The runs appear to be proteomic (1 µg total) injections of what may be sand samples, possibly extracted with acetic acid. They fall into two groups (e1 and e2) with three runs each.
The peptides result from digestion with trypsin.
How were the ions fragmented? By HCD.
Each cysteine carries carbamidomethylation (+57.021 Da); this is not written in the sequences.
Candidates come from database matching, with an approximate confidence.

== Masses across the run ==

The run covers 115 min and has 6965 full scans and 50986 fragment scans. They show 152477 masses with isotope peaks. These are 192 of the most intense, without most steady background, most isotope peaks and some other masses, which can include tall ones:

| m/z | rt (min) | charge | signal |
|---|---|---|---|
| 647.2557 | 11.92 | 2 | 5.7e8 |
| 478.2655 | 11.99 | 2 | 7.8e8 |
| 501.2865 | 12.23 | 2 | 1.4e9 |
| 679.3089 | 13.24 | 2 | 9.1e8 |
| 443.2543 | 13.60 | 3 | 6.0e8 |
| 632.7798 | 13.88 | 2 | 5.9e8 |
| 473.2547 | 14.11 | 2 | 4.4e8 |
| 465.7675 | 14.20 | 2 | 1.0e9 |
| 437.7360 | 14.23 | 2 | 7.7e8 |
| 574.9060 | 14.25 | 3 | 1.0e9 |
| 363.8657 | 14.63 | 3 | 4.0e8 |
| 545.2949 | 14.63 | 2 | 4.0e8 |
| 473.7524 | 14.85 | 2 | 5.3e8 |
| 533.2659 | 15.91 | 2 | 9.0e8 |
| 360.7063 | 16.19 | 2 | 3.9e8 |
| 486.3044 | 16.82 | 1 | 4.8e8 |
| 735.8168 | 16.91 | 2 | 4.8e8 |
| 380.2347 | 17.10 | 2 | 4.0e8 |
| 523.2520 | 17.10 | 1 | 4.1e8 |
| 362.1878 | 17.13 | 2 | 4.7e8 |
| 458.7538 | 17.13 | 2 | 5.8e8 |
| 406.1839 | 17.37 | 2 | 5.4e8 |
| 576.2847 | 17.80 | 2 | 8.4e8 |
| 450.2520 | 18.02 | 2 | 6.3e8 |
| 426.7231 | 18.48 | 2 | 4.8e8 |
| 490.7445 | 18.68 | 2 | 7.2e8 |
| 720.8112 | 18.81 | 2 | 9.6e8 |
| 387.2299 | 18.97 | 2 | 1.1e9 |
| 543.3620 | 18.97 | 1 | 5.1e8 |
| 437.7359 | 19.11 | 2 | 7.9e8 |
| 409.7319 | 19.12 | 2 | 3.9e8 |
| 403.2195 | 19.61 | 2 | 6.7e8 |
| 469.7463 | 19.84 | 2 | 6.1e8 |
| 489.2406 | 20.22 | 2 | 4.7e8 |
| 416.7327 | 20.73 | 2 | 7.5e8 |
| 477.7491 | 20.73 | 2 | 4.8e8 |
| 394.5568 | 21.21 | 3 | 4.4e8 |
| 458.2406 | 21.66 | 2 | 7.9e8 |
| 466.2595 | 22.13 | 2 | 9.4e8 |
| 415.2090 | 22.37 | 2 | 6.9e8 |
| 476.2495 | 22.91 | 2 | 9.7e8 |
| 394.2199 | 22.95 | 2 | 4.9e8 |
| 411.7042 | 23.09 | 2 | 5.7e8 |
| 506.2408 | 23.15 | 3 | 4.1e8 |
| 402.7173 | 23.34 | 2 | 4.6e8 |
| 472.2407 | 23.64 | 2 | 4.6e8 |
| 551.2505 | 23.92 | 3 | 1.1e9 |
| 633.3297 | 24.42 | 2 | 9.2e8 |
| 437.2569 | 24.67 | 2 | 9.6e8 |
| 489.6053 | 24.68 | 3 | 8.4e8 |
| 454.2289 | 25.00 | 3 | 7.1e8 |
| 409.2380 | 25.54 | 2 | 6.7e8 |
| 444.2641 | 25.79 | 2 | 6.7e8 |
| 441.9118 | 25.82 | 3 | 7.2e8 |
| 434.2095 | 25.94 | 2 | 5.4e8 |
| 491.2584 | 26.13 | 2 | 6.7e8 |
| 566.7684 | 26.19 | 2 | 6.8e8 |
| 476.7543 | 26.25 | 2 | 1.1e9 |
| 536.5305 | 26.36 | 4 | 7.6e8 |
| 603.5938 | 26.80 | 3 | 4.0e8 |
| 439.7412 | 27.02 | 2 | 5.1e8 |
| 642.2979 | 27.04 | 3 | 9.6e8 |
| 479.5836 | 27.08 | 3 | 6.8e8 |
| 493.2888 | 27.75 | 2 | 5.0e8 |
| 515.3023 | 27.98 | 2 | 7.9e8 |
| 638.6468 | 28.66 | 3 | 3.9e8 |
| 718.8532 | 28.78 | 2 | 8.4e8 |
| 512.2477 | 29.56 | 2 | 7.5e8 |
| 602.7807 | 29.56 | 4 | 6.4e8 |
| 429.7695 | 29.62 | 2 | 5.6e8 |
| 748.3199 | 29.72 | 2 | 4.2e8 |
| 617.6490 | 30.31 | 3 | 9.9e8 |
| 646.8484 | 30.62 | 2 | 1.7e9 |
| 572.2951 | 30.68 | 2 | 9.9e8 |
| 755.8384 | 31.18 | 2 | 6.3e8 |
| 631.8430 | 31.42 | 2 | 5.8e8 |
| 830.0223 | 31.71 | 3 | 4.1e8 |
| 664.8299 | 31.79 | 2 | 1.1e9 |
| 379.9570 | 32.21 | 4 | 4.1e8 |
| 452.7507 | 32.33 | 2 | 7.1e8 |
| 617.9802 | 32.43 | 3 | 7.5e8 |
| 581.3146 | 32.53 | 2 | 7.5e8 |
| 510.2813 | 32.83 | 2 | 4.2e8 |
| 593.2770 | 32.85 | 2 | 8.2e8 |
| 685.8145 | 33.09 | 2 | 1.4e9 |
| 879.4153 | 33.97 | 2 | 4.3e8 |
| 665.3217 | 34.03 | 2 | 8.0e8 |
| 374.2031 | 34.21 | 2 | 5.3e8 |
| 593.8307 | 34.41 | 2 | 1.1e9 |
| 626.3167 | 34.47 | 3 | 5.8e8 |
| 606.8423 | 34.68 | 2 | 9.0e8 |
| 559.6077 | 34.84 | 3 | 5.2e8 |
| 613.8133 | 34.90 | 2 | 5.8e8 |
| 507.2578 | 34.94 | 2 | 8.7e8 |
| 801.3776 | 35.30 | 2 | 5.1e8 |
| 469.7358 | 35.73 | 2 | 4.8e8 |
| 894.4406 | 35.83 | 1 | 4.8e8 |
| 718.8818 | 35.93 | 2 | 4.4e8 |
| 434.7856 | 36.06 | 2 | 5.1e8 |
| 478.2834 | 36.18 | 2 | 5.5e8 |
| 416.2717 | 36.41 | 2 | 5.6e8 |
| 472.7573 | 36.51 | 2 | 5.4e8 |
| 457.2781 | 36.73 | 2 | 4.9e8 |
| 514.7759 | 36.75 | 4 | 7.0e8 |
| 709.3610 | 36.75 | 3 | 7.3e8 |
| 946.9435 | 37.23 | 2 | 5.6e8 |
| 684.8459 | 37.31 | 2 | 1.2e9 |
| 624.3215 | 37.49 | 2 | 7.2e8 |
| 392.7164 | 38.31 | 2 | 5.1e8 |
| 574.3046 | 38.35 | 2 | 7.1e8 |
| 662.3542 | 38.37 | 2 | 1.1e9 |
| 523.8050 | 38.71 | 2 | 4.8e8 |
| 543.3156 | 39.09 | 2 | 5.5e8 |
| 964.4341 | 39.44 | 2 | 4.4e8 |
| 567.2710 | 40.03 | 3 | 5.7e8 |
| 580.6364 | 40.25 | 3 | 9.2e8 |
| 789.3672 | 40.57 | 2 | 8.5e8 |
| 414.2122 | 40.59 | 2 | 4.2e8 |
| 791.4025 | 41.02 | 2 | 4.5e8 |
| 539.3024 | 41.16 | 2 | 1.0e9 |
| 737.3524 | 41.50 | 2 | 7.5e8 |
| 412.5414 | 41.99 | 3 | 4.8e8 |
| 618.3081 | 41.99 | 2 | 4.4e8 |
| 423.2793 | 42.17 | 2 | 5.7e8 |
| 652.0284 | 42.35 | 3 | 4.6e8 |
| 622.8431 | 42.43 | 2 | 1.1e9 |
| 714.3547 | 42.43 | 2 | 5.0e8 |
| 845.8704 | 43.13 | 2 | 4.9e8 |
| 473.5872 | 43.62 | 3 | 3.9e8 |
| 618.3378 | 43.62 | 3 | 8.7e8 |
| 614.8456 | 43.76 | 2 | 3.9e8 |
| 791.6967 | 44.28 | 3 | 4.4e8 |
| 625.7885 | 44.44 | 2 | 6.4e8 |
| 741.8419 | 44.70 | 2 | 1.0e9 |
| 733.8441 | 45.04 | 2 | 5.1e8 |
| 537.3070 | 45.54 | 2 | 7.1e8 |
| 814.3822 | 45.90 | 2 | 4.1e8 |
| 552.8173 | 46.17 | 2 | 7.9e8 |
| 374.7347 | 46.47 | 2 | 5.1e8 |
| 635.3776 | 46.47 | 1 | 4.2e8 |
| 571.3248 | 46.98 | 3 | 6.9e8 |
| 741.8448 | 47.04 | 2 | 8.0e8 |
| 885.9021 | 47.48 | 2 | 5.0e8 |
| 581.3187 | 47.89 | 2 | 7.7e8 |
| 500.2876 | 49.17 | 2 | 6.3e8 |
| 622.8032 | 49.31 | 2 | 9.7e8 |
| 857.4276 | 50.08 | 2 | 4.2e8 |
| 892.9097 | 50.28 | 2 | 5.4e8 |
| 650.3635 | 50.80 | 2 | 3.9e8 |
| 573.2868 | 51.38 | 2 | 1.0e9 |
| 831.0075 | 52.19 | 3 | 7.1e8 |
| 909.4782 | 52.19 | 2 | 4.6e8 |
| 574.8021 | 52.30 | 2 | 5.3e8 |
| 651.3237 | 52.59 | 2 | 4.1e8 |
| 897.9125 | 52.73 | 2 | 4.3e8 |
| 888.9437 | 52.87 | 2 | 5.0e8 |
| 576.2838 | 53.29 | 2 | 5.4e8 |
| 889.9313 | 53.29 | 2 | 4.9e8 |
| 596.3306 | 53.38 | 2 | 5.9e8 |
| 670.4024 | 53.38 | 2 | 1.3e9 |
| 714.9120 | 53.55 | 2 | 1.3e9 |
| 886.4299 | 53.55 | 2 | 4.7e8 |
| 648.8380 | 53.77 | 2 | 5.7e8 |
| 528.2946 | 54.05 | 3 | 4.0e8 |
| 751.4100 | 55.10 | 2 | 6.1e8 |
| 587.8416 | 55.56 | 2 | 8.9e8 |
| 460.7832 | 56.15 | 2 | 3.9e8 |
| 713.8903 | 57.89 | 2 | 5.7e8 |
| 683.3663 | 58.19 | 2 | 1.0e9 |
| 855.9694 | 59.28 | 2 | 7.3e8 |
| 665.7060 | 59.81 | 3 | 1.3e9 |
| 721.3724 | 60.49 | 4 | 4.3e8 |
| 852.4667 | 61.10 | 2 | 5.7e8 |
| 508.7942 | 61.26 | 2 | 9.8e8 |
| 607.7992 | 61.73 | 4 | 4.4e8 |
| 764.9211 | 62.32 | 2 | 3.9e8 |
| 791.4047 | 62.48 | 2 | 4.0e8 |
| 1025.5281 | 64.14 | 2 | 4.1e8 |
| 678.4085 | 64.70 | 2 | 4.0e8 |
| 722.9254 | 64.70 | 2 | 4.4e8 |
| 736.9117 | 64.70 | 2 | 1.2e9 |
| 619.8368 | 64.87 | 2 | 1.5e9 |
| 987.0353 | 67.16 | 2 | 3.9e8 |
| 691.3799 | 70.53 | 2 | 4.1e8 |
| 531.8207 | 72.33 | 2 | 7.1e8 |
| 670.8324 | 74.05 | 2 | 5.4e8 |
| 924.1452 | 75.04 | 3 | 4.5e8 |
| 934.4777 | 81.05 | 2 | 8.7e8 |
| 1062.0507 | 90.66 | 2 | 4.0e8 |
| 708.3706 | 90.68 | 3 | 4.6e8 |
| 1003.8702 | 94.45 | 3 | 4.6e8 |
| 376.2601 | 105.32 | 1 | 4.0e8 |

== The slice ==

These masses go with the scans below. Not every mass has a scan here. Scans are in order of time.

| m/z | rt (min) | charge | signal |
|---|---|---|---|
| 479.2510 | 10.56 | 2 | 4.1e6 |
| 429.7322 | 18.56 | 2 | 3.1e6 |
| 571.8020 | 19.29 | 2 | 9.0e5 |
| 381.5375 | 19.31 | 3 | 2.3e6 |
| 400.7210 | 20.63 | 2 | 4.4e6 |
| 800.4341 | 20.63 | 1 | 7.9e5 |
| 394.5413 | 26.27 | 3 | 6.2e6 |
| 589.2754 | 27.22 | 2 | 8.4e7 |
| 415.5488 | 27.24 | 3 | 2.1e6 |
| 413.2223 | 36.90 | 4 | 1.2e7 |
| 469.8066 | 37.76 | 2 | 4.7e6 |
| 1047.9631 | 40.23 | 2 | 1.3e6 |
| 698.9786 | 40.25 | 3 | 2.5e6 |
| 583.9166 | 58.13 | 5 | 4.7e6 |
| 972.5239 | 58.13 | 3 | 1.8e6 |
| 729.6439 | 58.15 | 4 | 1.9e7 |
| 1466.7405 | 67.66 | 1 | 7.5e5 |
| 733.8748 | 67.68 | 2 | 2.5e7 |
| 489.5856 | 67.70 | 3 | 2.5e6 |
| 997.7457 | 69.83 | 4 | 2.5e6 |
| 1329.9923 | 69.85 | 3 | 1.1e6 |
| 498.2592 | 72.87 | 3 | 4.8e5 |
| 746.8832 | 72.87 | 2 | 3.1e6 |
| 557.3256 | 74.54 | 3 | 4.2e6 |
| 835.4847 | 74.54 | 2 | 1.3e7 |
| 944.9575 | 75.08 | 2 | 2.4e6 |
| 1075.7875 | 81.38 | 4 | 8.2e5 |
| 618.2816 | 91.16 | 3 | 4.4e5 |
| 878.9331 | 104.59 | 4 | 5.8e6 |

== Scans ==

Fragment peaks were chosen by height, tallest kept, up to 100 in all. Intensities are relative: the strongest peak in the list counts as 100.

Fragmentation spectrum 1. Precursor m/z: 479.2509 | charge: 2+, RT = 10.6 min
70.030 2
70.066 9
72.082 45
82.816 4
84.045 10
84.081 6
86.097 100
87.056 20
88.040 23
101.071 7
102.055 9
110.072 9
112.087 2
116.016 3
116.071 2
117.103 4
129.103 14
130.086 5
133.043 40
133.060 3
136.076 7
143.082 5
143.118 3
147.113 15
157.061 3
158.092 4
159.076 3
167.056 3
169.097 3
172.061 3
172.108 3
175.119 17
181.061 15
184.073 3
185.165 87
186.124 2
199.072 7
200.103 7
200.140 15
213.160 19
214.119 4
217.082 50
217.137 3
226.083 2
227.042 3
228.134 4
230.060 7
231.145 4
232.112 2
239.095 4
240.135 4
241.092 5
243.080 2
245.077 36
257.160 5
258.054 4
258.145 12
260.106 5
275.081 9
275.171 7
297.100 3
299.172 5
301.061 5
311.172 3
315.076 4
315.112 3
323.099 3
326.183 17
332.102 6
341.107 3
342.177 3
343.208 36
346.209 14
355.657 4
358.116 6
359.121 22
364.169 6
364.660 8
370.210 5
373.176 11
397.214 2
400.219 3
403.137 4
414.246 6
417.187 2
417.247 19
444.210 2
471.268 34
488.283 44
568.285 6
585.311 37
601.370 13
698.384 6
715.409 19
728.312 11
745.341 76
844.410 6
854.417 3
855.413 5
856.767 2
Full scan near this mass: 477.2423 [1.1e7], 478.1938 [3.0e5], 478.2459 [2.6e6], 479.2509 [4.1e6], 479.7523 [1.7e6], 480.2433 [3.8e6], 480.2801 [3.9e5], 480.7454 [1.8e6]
Likeliest peptide: LVCNGAPAR
Match confidence: high, 99%
Annotation: 175.119 [y1] | 343.208 [y3] | 414.246 [y4] | 471.268 [y5] | 585.311 [y6] | 745.341 [y7] | 373.176 [y7^2] | 844.410 [y8] | 213.160 [b2] | 158.092 [y1-NH3] | 326.183 [y3-NH3] | 568.285 [y6-NH3] | 728.312 [y7-NH3] | 364.660 [y7-NH3^2] | 185.165 [a2] | 169.097 [internal-AP] | 232.112 [internal-VC-CO] | 240.135 [internal-APA] | 260.106 [internal-VC] | 275.081 [internal-CN] | 332.102 [internal-CNG] | 403.137 [internal-CNGA] | 70.066 [imm P] | 72.082 [imm V] | 86.097 [imm L/I] | 87.056 [imm N] | 112.087 [imm R-NH3] | 133.043 [imm C(cam)]

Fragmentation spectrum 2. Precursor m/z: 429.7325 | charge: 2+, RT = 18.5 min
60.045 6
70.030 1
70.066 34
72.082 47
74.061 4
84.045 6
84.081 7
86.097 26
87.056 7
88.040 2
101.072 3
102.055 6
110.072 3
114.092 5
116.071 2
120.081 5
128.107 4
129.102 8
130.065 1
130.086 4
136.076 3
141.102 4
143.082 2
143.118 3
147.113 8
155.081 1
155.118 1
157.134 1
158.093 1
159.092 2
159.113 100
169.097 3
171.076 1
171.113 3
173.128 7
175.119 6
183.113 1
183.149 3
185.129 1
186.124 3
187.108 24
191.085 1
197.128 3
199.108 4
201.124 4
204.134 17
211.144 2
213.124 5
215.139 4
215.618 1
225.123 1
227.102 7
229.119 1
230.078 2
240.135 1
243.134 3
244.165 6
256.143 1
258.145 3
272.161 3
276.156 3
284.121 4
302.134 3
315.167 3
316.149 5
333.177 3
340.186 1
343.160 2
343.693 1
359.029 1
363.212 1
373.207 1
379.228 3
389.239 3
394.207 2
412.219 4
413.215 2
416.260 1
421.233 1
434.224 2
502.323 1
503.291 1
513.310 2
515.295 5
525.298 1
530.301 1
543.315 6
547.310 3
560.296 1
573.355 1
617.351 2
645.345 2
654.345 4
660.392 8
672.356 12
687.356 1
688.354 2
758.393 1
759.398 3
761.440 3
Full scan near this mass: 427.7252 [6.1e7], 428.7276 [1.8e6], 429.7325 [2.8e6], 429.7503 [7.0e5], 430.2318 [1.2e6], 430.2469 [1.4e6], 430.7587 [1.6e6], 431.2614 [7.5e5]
Likeliest peptide: SVELPEGK
Match confidence: high, 99%
Annotation: 147.113 [y1] | 204.134 [y2] | 333.177 [y3] | 215.618 [y4^2] | 543.315 [y5] | 272.161 [y5^2] | 672.356 [y6] | 187.108 [b2] | 316.149 [b3] | 129.102 [y1-H2O] | 130.086 [y1-NH3] | 186.124 [y2-H2O] | 315.167 [y3-H2O] | 412.219 [y4-H2O] | 525.298 [y5-H2O] | 654.345 [y6-H2O] | 169.097 [b2-H2O] | 60.045 [a1] | 159.113 [a2] | 183.149 [internal-LP-CO] | 199.108 [internal-PE-CO] | 201.124 [internal-VE-CO] | 211.144 [internal-LP] | 215.139 [internal-EL-CO] | 225.123 [internal-EL-H2O] | 227.102 [internal-PE] | 229.119 [internal-VE] | 243.134 [internal-EL] | 340.186 [internal-ELP] | 70.066 [imm P] | 72.082 [imm V] | 84.045 [imm E-H2O] | 84.081 [imm K-NH3] | 86.097 [imm L/I] | 102.055 [imm E]

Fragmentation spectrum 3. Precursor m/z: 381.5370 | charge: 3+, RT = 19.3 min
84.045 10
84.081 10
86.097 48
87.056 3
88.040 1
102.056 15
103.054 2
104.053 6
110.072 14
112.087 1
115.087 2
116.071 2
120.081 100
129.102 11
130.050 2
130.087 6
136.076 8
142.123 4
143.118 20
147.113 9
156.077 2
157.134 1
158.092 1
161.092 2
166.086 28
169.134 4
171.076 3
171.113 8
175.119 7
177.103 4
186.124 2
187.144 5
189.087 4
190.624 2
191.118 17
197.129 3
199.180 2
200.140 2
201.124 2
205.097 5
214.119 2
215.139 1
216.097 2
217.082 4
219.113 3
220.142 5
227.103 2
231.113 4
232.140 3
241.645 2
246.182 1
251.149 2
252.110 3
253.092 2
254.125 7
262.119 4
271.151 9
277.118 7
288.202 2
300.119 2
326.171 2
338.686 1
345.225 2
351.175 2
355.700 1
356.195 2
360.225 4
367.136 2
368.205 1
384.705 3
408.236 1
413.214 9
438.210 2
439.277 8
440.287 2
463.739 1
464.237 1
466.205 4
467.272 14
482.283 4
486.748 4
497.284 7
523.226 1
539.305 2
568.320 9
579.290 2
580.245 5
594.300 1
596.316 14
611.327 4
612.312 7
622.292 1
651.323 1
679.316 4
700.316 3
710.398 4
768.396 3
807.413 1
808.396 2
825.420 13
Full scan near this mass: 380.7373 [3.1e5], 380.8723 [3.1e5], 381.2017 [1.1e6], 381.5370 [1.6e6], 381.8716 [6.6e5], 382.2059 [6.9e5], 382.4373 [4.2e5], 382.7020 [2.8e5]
Likeliest peptide: VAFGGVDHNVK
Match confidence: high, 99%
Annotation: 147.113 [y1] | 246.182 [y2] | 360.225 [y3] | 497.284 [y4] | 612.312 [y5] | 356.195 [y6^2] | 768.396 [y7] | 384.705 [y7^2] | 825.420 [y8] | 413.214 [y8^2] | 486.748 [y9^2] | 171.113 [b2] | 129.102 [y1-H2O] | 130.087 [y1-NH3] | 594.300 [y5-H2O] | 807.413 [y8-H2O] | 808.396 [y8-NH3] | 143.118 [a2] | 214.119 [internal-GGV] | 262.119 [internal-FGG] | 351.175 [internal-HNV] | 367.136 [internal-DHN] | 466.205 [internal-VDHN] | 84.081 [imm K-NH3] | 87.056 [imm N] | 88.040 [imm D] | 110.072 [imm H] | 120.081 [imm F]

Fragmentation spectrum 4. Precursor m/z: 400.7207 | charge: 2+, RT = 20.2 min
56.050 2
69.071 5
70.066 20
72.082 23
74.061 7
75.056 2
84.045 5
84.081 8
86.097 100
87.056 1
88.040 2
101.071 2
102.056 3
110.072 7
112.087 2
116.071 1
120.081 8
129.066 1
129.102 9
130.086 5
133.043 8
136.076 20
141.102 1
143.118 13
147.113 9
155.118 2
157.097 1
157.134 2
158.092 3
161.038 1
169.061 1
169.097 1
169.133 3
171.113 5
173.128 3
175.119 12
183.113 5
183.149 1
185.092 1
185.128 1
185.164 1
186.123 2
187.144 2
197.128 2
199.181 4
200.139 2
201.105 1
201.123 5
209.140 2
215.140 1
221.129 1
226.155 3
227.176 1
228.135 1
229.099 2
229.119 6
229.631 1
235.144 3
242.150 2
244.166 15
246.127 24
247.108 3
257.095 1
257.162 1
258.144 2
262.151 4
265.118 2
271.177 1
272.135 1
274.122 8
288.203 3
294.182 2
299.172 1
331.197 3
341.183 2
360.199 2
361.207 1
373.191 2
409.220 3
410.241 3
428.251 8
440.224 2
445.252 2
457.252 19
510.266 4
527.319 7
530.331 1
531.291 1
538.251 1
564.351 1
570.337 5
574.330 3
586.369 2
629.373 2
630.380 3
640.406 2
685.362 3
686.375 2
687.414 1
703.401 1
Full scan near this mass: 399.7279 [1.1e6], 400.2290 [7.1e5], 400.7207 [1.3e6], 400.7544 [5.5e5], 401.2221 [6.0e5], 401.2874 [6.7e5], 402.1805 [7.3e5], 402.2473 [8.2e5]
Likeliest peptide: CLVPSPK
Match confidence: high, 99%
Annotation: 147.113 [y1] | 244.166 [y2] | 331.197 [y3] | 428.251 [y4] | 527.319 [y5] | 640.406 [y6] | 274.122 [b2] | 373.191 [b3] | 129.102 [y1-H2O] | 130.086 [y1-NH3] | 226.155 [y2-H2O] | 410.241 [y4-H2O] | 133.043 [a1] | 246.127 [a2] | 157.097 [internal-PS-CO] | 169.133 [internal-VP-CO] | 185.092 [internal-PS] | 197.128 [internal-VP] | 70.066 [imm P] | 72.082 [imm V] | 84.081 [imm K-NH3] | 86.097 [imm L/I]
Probably mixed in: IDIPANR (2+, m/z 399.73): 175.119 [y1] | 229.119 [b2] | 360.199 [y3] | 457.252 [y4] | 570.337 [y5] | 685.362 [y6]

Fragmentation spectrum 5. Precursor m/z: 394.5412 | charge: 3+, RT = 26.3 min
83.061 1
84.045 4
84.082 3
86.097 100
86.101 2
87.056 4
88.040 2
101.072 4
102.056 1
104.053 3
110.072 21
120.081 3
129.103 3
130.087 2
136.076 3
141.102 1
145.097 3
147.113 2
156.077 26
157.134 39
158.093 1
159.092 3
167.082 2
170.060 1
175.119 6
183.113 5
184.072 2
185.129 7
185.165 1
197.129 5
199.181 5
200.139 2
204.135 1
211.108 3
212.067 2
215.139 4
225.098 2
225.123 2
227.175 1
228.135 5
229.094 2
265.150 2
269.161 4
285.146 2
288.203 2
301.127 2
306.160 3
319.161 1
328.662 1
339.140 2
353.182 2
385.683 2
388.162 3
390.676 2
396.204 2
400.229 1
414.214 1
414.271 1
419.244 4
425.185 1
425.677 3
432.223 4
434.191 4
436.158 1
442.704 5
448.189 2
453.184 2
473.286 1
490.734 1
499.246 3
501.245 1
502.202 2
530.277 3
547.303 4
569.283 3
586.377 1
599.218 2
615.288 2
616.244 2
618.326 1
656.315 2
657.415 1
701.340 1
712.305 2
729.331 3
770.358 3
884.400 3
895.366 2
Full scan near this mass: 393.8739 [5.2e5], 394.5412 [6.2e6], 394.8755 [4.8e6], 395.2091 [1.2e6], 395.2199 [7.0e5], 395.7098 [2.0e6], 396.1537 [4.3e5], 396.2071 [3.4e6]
Likeliest peptide: ALLNNSHYLH
Match confidence: high, 99%
Annotation: 156.077 [y1] | 269.161 [y2] | 432.223 [y3] | 569.283 [y4] | 285.146 [y4^2] | 656.315 [y5] | 328.662 [y5^2] | 770.358 [y6] | 385.683 [y6^2] | 884.400 [y7] | 442.704 [y7^2] | 499.246 [y8^2] | 185.129 [b2] | 414.214 [y3-H2O] | 434.191 [y7-NH3^2] | 490.734 [y8-NH3^2] | 157.134 [a2] | 199.181 [internal-LL-CO] | 200.139 [internal-LN-CO] | 225.098 [internal-SH] | 227.175 [internal-LL] | 228.135 [internal-LN] | 229.094 [internal-NN] | 301.127 [internal-HY] | 339.140 [internal-NSH] | 388.162 [internal-SHY] | 453.184 [internal-NNSH] | 501.245 [internal-SHYL] | 502.202 [internal-NSHY] | 86.097 [imm L/I] | 87.056 [imm N] | 110.072 [imm H] | 136.076 [imm Y]

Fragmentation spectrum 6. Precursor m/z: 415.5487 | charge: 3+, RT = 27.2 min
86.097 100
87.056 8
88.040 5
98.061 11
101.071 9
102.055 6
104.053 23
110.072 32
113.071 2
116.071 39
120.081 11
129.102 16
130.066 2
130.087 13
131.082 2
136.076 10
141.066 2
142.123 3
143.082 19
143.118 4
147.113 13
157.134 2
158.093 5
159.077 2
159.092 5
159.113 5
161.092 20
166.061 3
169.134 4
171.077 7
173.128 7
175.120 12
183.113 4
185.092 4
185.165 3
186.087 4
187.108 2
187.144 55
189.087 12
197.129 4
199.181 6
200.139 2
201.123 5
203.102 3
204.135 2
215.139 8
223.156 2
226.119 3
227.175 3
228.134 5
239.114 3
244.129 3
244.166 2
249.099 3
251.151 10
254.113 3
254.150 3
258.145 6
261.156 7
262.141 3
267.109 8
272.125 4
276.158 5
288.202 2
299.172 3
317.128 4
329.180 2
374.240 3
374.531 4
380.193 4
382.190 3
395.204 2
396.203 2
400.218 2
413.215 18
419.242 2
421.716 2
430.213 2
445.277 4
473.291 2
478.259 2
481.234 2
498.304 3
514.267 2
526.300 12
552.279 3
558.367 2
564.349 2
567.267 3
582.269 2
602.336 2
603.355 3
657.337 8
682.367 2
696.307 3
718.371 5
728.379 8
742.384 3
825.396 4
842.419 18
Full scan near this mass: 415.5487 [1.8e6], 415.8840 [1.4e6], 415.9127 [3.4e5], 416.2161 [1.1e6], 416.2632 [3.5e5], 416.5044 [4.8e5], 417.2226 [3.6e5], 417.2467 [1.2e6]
Likeliest peptide: STTINAMLHEK
Match confidence: high, 99%
Annotation: 147.113 [y1] | 276.158 [y2] | 413.215 [y3] | 526.300 [y4] | 657.337 [y5] | 728.379 [y6] | 842.419 [y7] | 421.716 [y7^2] | 478.259 [y8^2] | 189.087 [b2] | 129.102 [y1-H2O] | 130.087 [y1-NH3] | 258.145 [y2-H2O] | 130.066 [y2-NH3^2] | 395.204 [y3-H2O] | 825.396 [y7-NH3] | 171.077 [b2-H2O] | 272.125 [b3-H2O] | 161.092 [a2] | 262.141 [a3] | 158.093 [internal-NA-CO] | 185.092 [internal-TT-H2O] | 186.087 [internal-NA] | 187.144 [internal-TI-CO] | 197.129 [internal-TI-H2O] | 200.139 [internal-IN-CO] | 203.102 [internal-TT] | 215.139 [internal-TI] | 223.156 [internal-LH-CO] | 228.134 [internal-IN] | 239.114 [internal-HE-CO] | 249.099 [internal-HE-H2O] | 251.151 [internal-LH] | 267.109 [internal-HE] | 299.172 [internal-INA] | 317.128 [internal-NAM] | 329.180 [internal-TIN] | 380.193 [internal-LHE] | 382.190 [internal-MLH] | 400.218 [internal-TINA] | 430.213 [internal-INAM] | 86.097 [imm L/I] | 87.056 [imm N] | 102.055 [imm E] | 104.053 [imm M] | 110.072 [imm H]

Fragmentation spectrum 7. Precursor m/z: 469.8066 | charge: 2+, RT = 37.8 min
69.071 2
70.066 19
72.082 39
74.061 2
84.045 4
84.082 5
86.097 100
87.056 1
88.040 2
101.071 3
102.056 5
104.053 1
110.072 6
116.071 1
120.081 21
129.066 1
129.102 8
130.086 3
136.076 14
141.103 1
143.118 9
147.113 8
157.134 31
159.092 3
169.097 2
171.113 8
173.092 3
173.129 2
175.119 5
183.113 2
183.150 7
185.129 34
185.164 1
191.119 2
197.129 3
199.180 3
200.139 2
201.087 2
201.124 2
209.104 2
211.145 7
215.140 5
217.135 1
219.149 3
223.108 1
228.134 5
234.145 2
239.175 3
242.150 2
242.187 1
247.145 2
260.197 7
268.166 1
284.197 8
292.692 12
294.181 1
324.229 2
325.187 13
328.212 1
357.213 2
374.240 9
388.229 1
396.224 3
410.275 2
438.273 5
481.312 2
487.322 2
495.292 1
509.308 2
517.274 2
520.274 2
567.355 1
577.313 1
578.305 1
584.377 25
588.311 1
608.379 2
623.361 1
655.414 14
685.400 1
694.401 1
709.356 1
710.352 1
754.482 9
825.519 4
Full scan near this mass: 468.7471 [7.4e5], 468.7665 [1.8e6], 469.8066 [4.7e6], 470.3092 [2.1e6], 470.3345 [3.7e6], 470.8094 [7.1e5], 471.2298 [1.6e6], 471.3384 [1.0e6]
Likeliest peptide: LAVAPINIK
Match confidence: high, 99%
Annotation: 147.113 [y1] | 260.197 [y2] | 374.240 [y3] | 487.322 [y4] | 584.377 [y5] | 292.692 [y5^2] | 655.414 [y6] | 328.212 [y6^2] | 754.482 [y7] | 825.519 [y8] | 185.129 [b2] | 284.197 [b3] | 129.102 [y1-H2O] | 130.086 [y1-NH3] | 242.187 [y2-H2O] | 357.213 [y3-NH3] | 567.355 [y5-NH3] | 157.134 [a2] | 141.103 [internal-AP-CO] | 143.118 [internal-AV-CO] | 169.097 [internal-AP] | 171.113 [internal-AV] | 183.150 [internal-PI-CO] | 200.139 [internal-IN-CO] | 211.145 [internal-PI] | 228.134 [internal-IN] | 242.150 [internal-AVA] | 268.166 [internal-VAP] | 325.187 [internal-PIN] | 396.224 [internal-APIN] | 438.273 [internal-PINI] | 70.066 [imm P] | 72.082 [imm V] | 84.082 [imm K-NH3] | 86.097 [imm L/I] | 87.056 [imm N]

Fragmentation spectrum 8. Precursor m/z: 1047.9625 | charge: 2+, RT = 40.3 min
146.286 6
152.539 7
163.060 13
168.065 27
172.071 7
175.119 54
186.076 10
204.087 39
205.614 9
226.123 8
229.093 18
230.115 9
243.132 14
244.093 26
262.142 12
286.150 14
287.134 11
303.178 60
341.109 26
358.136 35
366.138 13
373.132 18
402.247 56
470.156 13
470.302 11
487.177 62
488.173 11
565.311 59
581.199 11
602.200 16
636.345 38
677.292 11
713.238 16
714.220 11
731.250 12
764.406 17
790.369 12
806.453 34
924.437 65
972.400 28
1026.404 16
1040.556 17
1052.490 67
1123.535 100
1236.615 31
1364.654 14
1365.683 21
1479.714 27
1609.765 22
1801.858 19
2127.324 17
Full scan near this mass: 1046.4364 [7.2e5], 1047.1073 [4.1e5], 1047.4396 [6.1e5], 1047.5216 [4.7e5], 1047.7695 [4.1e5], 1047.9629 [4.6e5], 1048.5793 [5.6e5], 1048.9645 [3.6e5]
Likeliest peptide: (+42.01)-SGGNEEDQLAQCQAYVQR
Match confidence: high, 99%
Annotation: 175.119 [y1] | 303.178 [y2] | 402.247 [y3] | 565.311 [y4] | 636.345 [y5] | 764.406 [y6] | 924.437 [y7] | 1052.490 [y8] | 1123.535 [y9] | 1236.615 [y10] | 1479.714 [y12] | 244.093 [b3] | 358.136 [b4] | 487.177 [b5] | 731.250 [b7] | 972.400 [b9] | 286.150 [y2-NH3] | 341.109 [b4-NH3] | 470.156 [b5-NH3] | 713.238 [b7-H2O] | 714.220 [b7-NH3] | 1026.404 [b10-NH3] | 172.071 [internal-GN] | 229.093 [internal-GGN]

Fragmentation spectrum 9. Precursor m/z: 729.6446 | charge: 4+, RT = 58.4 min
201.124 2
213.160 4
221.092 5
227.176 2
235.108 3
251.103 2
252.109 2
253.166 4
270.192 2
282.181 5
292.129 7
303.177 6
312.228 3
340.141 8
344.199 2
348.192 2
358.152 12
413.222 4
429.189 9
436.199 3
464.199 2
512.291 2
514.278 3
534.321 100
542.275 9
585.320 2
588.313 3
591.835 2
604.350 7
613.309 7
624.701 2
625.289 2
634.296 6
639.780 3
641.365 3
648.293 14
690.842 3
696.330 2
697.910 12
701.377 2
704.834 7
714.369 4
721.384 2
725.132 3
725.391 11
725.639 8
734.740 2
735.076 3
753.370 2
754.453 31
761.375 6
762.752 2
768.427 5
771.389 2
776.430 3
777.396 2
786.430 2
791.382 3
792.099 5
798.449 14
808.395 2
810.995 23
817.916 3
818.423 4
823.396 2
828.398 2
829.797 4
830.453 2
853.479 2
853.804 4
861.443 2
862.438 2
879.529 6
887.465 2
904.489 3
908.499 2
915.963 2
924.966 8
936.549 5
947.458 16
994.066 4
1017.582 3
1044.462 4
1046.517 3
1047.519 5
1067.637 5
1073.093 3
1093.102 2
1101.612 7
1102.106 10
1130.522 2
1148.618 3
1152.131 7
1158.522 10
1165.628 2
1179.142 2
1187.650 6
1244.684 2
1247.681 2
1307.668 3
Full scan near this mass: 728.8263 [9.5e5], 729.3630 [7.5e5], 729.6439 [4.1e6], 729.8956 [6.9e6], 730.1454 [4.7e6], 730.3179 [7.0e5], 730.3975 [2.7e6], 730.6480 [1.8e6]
Likeliest peptide: HGYALATGGTDNHLLLVDLRPIGVEGAR
Match confidence: high, 99%
Annotation: 303.177 [y3] | 588.313 [y6] | 798.449 [y8] | 1067.637 [y10] | 534.321 [y10^2] | 591.835 [y11^2] | 641.365 [y12^2] | 697.910 [y13^2] | 754.453 [y14^2] | 810.995 [y15^2] | 879.529 [y16^2] | 936.549 [y17^2] | 624.701 [y17^3] | 994.066 [y18^2] | 1073.093 [y20^2] | 1101.612 [y21^2] | 734.740 [y21^3] | 1152.131 [y22^2] | 768.427 [y22^3] | 1187.650 [y23^2] | 792.099 [y23^3] | 829.797 [y24^3] | 853.479 [y25^3] | 358.152 [b3] | 429.189 [b4] | 542.275 [b5] | 613.309 [b6] | 714.369 [b7] | 771.389 [b8] | 828.398 [b9] | 1158.522 [b12] | 648.293 [b13^2] | 704.834 [b14^2] | 761.375 [b15^2] | 817.916 [b16^2] | 924.966 [b18^2] | 1165.628 [y11-NH3] | 1093.102 [y21-NH3^2] | 1179.142 [y23-NH3^2] | 340.141 [b3-H2O] | 753.370 [b8-H2O] | 639.780 [b13-NH3^2] | 696.330 [b14-NH3^2] | 915.963 [b18-H2O^2] | 514.278 [a5] | 585.320 [a6] | 1130.522 [a12] | 725.132 [p-H2O^4] | 725.391 [p-NH3^4] | 213.160 [internal-LV] | 221.092 [internal-GY] | 227.176 [internal-LL] | 235.108 [internal-YA] | 252.109 [internal-NH] | 270.192 [internal-LR] | 292.129 [internal-GYA] | 348.192 [internal-YAL] | 725.639 [p-NH3^4 isotope] | 735.076 [y21^3 isotope] | 818.423 [b16^2 isotope] | 1102.106 [y21^2 isotope]

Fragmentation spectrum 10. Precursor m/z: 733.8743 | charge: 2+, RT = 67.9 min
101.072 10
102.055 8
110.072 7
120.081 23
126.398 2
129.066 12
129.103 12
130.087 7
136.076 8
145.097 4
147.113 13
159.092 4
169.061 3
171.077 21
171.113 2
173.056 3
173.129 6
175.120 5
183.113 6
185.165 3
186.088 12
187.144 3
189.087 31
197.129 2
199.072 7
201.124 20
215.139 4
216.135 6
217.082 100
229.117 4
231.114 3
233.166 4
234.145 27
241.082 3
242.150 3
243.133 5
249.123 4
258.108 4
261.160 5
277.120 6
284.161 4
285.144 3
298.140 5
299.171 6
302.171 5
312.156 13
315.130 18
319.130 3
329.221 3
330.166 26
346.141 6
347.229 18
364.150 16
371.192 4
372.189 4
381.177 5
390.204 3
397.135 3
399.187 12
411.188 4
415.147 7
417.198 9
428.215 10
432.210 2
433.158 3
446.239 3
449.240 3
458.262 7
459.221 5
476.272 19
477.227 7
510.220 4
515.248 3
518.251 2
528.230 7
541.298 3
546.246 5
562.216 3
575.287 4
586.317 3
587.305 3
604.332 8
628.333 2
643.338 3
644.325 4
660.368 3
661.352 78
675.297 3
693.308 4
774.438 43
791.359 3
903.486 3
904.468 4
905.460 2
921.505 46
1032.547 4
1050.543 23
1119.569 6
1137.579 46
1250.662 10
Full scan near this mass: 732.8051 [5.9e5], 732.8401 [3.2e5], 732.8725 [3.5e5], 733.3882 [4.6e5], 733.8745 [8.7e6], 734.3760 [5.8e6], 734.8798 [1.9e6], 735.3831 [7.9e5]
Likeliest peptide: TDLSEFLGQELSK
Match confidence: high, 99%
Annotation: 147.113 [y1] | 234.145 [y2] | 347.229 [y3] | 476.272 [y4] | 604.332 [y5] | 661.352 [y6] | 774.438 [y7] | 921.505 [y8] | 1050.543 [y9] | 1137.579 [y10] | 1250.662 [y11] | 217.082 [b2] | 330.166 [b3] | 417.198 [b4] | 546.246 [b5] | 693.308 [b6] | 129.103 [y1-H2O] | 130.087 [y1-NH3] | 216.135 [y2-H2O] | 329.221 [y3-H2O] | 458.262 [y4-H2O] | 586.317 [y5-H2O] | 587.305 [y5-NH3] | 643.338 [y6-H2O] | 644.325 [y6-NH3] | 903.486 [y8-H2O] | 1032.547 [y9-H2O] | 1119.569 [y10-H2O] | 199.072 [b2-H2O] | 312.156 [b3-H2O] | 399.187 [b4-H2O] | 528.230 [b5-H2O] | 675.297 [b6-H2O] | 189.087 [a2] | 302.171 [a3] | 171.113 [internal-LG] | 173.129 [internal-LS-CO] | 183.113 [internal-LS-H2O] | 186.088 [internal-GQ] | 201.124 [internal-LS] | 215.139 [internal-EL-CO] | 229.117 [internal-DL] | 233.166 [internal-FL-CO] | 243.133 [internal-EL] | 249.123 [internal-EF-CO] | 258.108 [internal-QE] | 261.160 [internal-FL] | 277.120 [internal-EF] | 299.171 [internal-LGQ] | 315.130 [internal-GQE] | 346.141 [internal-SEF-H2O] | 364.150 [internal-SEF] | 371.192 [internal-QEL] | 372.189 [internal-EFL-H2O] | 390.204 [internal-EFL] | 428.215 [internal-LGQE] | 446.239 [internal-FLGQ] | 101.072 [imm Q] | 102.055 [imm E] | 120.081 [imm F]

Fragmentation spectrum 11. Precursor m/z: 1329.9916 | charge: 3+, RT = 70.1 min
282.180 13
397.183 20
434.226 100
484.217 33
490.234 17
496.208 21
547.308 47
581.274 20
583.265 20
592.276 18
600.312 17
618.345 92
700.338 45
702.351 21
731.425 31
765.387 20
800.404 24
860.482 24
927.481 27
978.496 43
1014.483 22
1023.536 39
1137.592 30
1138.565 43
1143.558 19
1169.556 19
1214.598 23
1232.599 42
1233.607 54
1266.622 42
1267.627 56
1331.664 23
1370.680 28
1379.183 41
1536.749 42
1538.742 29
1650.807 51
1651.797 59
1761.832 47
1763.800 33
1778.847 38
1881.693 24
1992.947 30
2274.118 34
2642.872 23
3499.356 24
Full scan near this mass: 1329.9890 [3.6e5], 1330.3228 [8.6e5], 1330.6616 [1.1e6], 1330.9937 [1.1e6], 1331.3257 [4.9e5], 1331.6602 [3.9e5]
Likeliest peptide: WAASGQVVQSFAPANNSPIANVQNGNVQDYEIAISEAK
Match confidence: fairly high, 90%
Annotation: 434.226 [y4] | 547.308 [y5] | 618.345 [y6] | 731.425 [y7] | 860.482 [y8] | 1023.536 [y9] | 1138.565 [y10] | 1266.622 [y11] | 1536.749 [y14] | 1650.807 [y15] | 1778.847 [y16] | 700.338 [b7] | 927.481 [b9] | 1014.483 [b10] | 1232.599 [b12] | 1761.832 [y16-NH3] | 583.265 [b6-H2O] | 1143.558 [b11-H2O] | 1214.598 [b12-H2O] | 282.180 [internal-PIA] | 397.183 [internal-PANN] | 484.217 [internal-PANNS] | 1233.607 [b12 isotope] | 1267.627 [y11 isotope] | 1651.797 [y15 isotope]

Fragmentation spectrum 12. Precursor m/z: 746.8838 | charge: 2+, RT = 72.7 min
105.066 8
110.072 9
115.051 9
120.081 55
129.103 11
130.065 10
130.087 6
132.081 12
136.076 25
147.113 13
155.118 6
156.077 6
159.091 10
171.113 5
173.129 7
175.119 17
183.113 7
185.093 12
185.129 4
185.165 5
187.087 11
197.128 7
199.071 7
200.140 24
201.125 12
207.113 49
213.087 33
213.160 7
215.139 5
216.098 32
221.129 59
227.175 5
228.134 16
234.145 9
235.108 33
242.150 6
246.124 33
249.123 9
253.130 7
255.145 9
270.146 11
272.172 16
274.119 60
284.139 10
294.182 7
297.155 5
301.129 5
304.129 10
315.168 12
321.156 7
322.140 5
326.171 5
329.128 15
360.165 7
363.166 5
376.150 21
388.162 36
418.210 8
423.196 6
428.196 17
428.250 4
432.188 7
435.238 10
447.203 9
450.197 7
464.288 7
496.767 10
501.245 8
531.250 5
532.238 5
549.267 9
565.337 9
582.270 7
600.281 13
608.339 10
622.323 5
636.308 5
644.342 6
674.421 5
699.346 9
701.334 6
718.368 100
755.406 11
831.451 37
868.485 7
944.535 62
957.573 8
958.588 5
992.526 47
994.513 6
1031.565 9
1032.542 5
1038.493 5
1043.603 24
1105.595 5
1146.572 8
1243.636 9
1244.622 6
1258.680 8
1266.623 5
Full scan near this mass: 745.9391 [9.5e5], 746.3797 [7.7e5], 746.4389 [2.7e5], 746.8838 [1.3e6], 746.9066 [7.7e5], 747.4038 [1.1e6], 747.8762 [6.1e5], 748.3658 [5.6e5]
Likeliest peptide: SWNLPCAVTAVFK
Match confidence: high, 99%
Annotation: 147.113 [y1] | 294.182 [y2] | 464.288 [y4] | 565.337 [y5] | 992.526 [y9] | 496.767 [y9^2] | 274.119 [b2] | 388.162 [b3] | 501.245 [b4] | 129.103 [y1-H2O] | 130.087 [y1-NH3] | 246.124 [a2] | 360.165 [a3] | 329.128 [internal-PCA] | 428.196 [internal-PCAV] | 600.281 [internal-PCAVTA] | 120.081 [imm F] | 159.091 [imm W]
Probably mixed in: SFSQVLLPWYPR (2+, m/z 746.91): 175.119 [y1] | 235.108 [b2] | 272.172 [y2] | 322.140 [b3] | 435.238 [y3] | 450.197 [b4] | 549.267 [b5] | 718.368 [y5] | 831.451 [y6] | 944.535 [y7] | 1043.603 [y8]

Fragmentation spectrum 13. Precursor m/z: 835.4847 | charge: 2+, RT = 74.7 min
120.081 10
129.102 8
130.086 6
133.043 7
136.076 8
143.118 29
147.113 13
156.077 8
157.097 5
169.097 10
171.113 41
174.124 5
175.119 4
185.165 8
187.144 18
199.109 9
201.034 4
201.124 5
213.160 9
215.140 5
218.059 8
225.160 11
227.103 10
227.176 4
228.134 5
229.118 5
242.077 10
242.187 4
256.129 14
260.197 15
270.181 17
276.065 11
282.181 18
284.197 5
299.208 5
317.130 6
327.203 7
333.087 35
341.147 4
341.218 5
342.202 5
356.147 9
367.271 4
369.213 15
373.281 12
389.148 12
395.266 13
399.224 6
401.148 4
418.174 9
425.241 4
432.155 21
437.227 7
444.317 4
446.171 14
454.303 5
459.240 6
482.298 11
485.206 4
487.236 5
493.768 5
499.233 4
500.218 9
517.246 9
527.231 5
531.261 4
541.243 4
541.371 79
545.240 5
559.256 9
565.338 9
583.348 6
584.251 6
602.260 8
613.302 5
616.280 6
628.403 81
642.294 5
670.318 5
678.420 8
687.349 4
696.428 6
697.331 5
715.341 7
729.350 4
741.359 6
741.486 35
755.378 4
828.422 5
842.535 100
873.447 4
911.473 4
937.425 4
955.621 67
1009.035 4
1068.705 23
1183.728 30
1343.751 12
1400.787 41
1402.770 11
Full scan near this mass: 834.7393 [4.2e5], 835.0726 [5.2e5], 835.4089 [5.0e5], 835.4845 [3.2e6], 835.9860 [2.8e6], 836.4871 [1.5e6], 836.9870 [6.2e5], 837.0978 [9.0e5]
Likeliest peptide: GLVGCDLLTISPALLK
Match confidence: high, 99%
Annotation: 147.113 [y1] | 260.197 [y2] | 373.281 [y3] | 444.317 [y4] | 541.371 [y5] | 628.403 [y6] | 741.486 [y7] | 842.535 [y8] | 955.621 [y9] | 1068.705 [y10] | 1183.728 [y11] | 1343.751 [y12] | 1400.787 [y13] | 171.113 [b2] | 270.181 [b3] | 327.203 [b4] | 487.236 [b5] | 602.260 [b6] | 715.341 [b7] | 828.422 [b8] | 129.102 [y1-H2O] | 130.086 [y1-NH3] | 584.251 [b6-H2O] | 697.331 [b7-H2O] | 911.473 [b9-H2O] | 143.118 [a2] | 242.187 [a3] | 299.208 [a4] | 459.240 [a5] | 687.349 [a7] | 157.097 [internal-VG] | 169.097 [internal-PA] | 185.165 [internal-LV-CO] | 187.144 [internal-LT-CO] | 201.124 [internal-IS] | 213.160 [internal-LV] | 215.140 [internal-LT] | 218.059 [internal-GC] | 227.176 [internal-LL] | 229.118 [internal-DL] | 256.129 [internal-SPA] | 276.065 [internal-CD] | 282.181 [internal-PAL] | 317.130 [internal-VGC] | 333.087 [internal-GCD] | 342.202 [internal-DLL] | 369.213 [internal-ISPA] | 389.148 [internal-CDL] | 395.266 [internal-PALL] | 399.224 [internal-TISP] | 432.155 [internal-VGCD] | 446.171 [internal-GCDL] | 133.043 [imm C(cam)]

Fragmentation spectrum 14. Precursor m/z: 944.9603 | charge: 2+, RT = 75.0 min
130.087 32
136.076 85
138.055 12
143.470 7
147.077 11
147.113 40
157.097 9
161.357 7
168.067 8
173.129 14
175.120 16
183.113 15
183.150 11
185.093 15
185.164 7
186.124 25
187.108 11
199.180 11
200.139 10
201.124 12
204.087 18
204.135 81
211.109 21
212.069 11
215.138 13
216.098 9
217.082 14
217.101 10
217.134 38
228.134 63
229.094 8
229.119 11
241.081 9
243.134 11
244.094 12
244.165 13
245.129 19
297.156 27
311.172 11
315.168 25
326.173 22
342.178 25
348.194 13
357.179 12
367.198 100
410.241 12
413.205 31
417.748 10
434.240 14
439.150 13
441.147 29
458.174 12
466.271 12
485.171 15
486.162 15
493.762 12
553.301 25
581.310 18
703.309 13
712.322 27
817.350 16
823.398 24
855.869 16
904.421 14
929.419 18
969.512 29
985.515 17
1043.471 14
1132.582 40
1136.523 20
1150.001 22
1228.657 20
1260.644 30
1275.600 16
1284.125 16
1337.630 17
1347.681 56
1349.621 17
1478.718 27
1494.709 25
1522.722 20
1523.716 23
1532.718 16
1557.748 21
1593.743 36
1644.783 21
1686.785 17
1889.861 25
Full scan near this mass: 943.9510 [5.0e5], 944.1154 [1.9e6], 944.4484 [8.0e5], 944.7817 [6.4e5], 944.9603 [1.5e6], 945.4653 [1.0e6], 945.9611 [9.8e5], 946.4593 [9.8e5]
Likeliest peptide: PFSSQEIDRFESVYGK
Match confidence: high, 99%
Annotation: 147.113 [y1] | 204.135 [y2] | 367.198 [y3] | 466.271 [y4] | 553.301 [y5] | 985.515 [y8] | 1557.748 [y13] | 1644.783 [y14] | 245.129 [b2] | 904.421 [b8] | 712.322 [b12^2] | 1522.722 [b13] | 130.087 [y1-NH3] | 186.124 [y2-H2O] | 187.108 [y2-NH3] | 1043.471 [b9-NH3] | 217.134 [a2] | 136.076 [imm Y] | 1523.716 [b13 isotope]

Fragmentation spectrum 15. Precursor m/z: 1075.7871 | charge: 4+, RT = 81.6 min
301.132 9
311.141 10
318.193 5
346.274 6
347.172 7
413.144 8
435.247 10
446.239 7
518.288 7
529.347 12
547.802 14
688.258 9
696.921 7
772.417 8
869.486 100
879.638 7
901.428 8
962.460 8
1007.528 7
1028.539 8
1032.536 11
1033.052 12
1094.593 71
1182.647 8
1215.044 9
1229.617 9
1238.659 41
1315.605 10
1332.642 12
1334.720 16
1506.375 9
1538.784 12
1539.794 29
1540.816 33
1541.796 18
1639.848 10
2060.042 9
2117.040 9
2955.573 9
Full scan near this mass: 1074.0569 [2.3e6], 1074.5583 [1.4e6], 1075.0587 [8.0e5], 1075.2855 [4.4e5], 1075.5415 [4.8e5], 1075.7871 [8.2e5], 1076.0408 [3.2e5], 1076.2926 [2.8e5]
Likeliest peptide: WNEEEPSQFAIQYFQHPVQISSLTSLGSPQPGADVLAAR picked at isotope +2
Match confidence: low, 55%
Alternatives: something unlisted - low, 45%
Annotation: 529.347 [y5] | 869.486 [y9] | 435.247 [y9^2] | 1094.593 [y11] | 547.802 [y11^2] | 1238.659 [y13] | 1540.816 [y29^2] | 301.132 [b2] | 688.258 [b5] | 1334.720 [y14-NH3] | 413.144 [b3-NH3] | 311.141 [internal-YF] | 347.172 [internal-QFA]

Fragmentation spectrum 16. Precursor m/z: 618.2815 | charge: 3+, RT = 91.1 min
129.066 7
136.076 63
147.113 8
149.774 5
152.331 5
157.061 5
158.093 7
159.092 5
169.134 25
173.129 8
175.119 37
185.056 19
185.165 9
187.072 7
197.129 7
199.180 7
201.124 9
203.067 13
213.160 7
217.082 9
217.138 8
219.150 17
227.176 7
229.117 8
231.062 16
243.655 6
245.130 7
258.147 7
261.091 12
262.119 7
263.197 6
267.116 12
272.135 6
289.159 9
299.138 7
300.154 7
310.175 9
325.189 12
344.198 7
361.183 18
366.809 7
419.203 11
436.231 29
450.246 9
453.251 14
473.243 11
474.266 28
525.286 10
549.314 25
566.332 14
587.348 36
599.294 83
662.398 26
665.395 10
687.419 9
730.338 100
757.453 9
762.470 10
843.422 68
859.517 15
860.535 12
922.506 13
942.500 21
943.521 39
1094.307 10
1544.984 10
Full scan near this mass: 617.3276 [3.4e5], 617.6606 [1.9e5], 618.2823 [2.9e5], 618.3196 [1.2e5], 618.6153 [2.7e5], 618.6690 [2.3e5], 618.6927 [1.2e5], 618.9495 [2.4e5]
Likeliest peptide: DDMESLGYVLMYFNR
Match confidence: high, 99%
Annotation: 175.119 [y1] | 289.159 [y2] | 436.231 [y3] | 599.294 [y4] | 300.154 [y4^2] | 730.338 [y5] | 843.422 [y6] | 942.500 [y7] | 231.062 [b2] | 158.093 [y1-NH3] | 272.135 [y2-NH3] | 419.203 [y3-NH3] | 203.067 [a2] | 173.129 [internal-SL-CO] | 185.165 [internal-VL-CO] | 201.124 [internal-SL] | 213.160 [internal-VL] | 217.082 [internal-ES] | 258.147 [internal-SLG] | 261.091 [internal-ME] | 262.119 [internal-FN] | 136.076 [imm Y]

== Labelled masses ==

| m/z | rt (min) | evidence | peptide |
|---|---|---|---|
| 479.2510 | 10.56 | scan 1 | LVCNGAPAR |
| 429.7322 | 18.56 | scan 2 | SVELPEGK |
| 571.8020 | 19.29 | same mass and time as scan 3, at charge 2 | VAFGGVDHNVK |
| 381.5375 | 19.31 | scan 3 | VAFGGVDHNVK |
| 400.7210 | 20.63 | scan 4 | CLVPSPK |
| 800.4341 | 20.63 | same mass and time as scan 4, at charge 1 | CLVPSPK |
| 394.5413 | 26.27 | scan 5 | ALLNNSHYLH |
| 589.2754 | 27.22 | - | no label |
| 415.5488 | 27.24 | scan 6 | STTINAMLHEK |
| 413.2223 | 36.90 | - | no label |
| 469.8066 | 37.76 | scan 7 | LAVAPINIK |
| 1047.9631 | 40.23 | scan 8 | (+42.01)-SGGNEEDQLAQCQAYVQR |
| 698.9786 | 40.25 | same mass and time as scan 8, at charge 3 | (+42.01)-SGGNEEDQLAQCQAYVQR |
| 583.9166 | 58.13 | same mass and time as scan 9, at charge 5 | HGYALATGGTDNHLLLVDLRPIGVEGAR |
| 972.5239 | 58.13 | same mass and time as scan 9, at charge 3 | HGYALATGGTDNHLLLVDLRPIGVEGAR |
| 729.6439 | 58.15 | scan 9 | HGYALATGGTDNHLLLVDLRPIGVEGAR |
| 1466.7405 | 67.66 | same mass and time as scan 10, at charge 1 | TDLSEFLGQELSK |
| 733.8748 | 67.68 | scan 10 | TDLSEFLGQELSK |
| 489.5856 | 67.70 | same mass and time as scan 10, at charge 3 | TDLSEFLGQELSK |
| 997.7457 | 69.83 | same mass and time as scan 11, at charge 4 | WAASGQVVQSFAPANNSPIANVQNGNVQDYEIAISEAK |
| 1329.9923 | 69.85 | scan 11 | WAASGQVVQSFAPANNSPIANVQNGNVQDYEIAISEAK |
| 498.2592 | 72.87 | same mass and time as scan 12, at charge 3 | SWNLPCAVTAVFK |
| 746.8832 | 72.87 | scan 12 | SWNLPCAVTAVFK |
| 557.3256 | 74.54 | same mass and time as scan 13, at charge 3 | GLVGCDLLTISPALLK |
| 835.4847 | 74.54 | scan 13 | GLVGCDLLTISPALLK |
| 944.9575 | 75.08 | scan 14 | PFSSQEIDRFESVYGK |
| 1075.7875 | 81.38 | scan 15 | WNEEEPSQFAIQYFQHPVQISSLTSLGSPQPGADVLAAR picked at isotope +2 (uncertain) |
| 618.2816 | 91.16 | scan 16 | DDMESLGYVLMYFNR |
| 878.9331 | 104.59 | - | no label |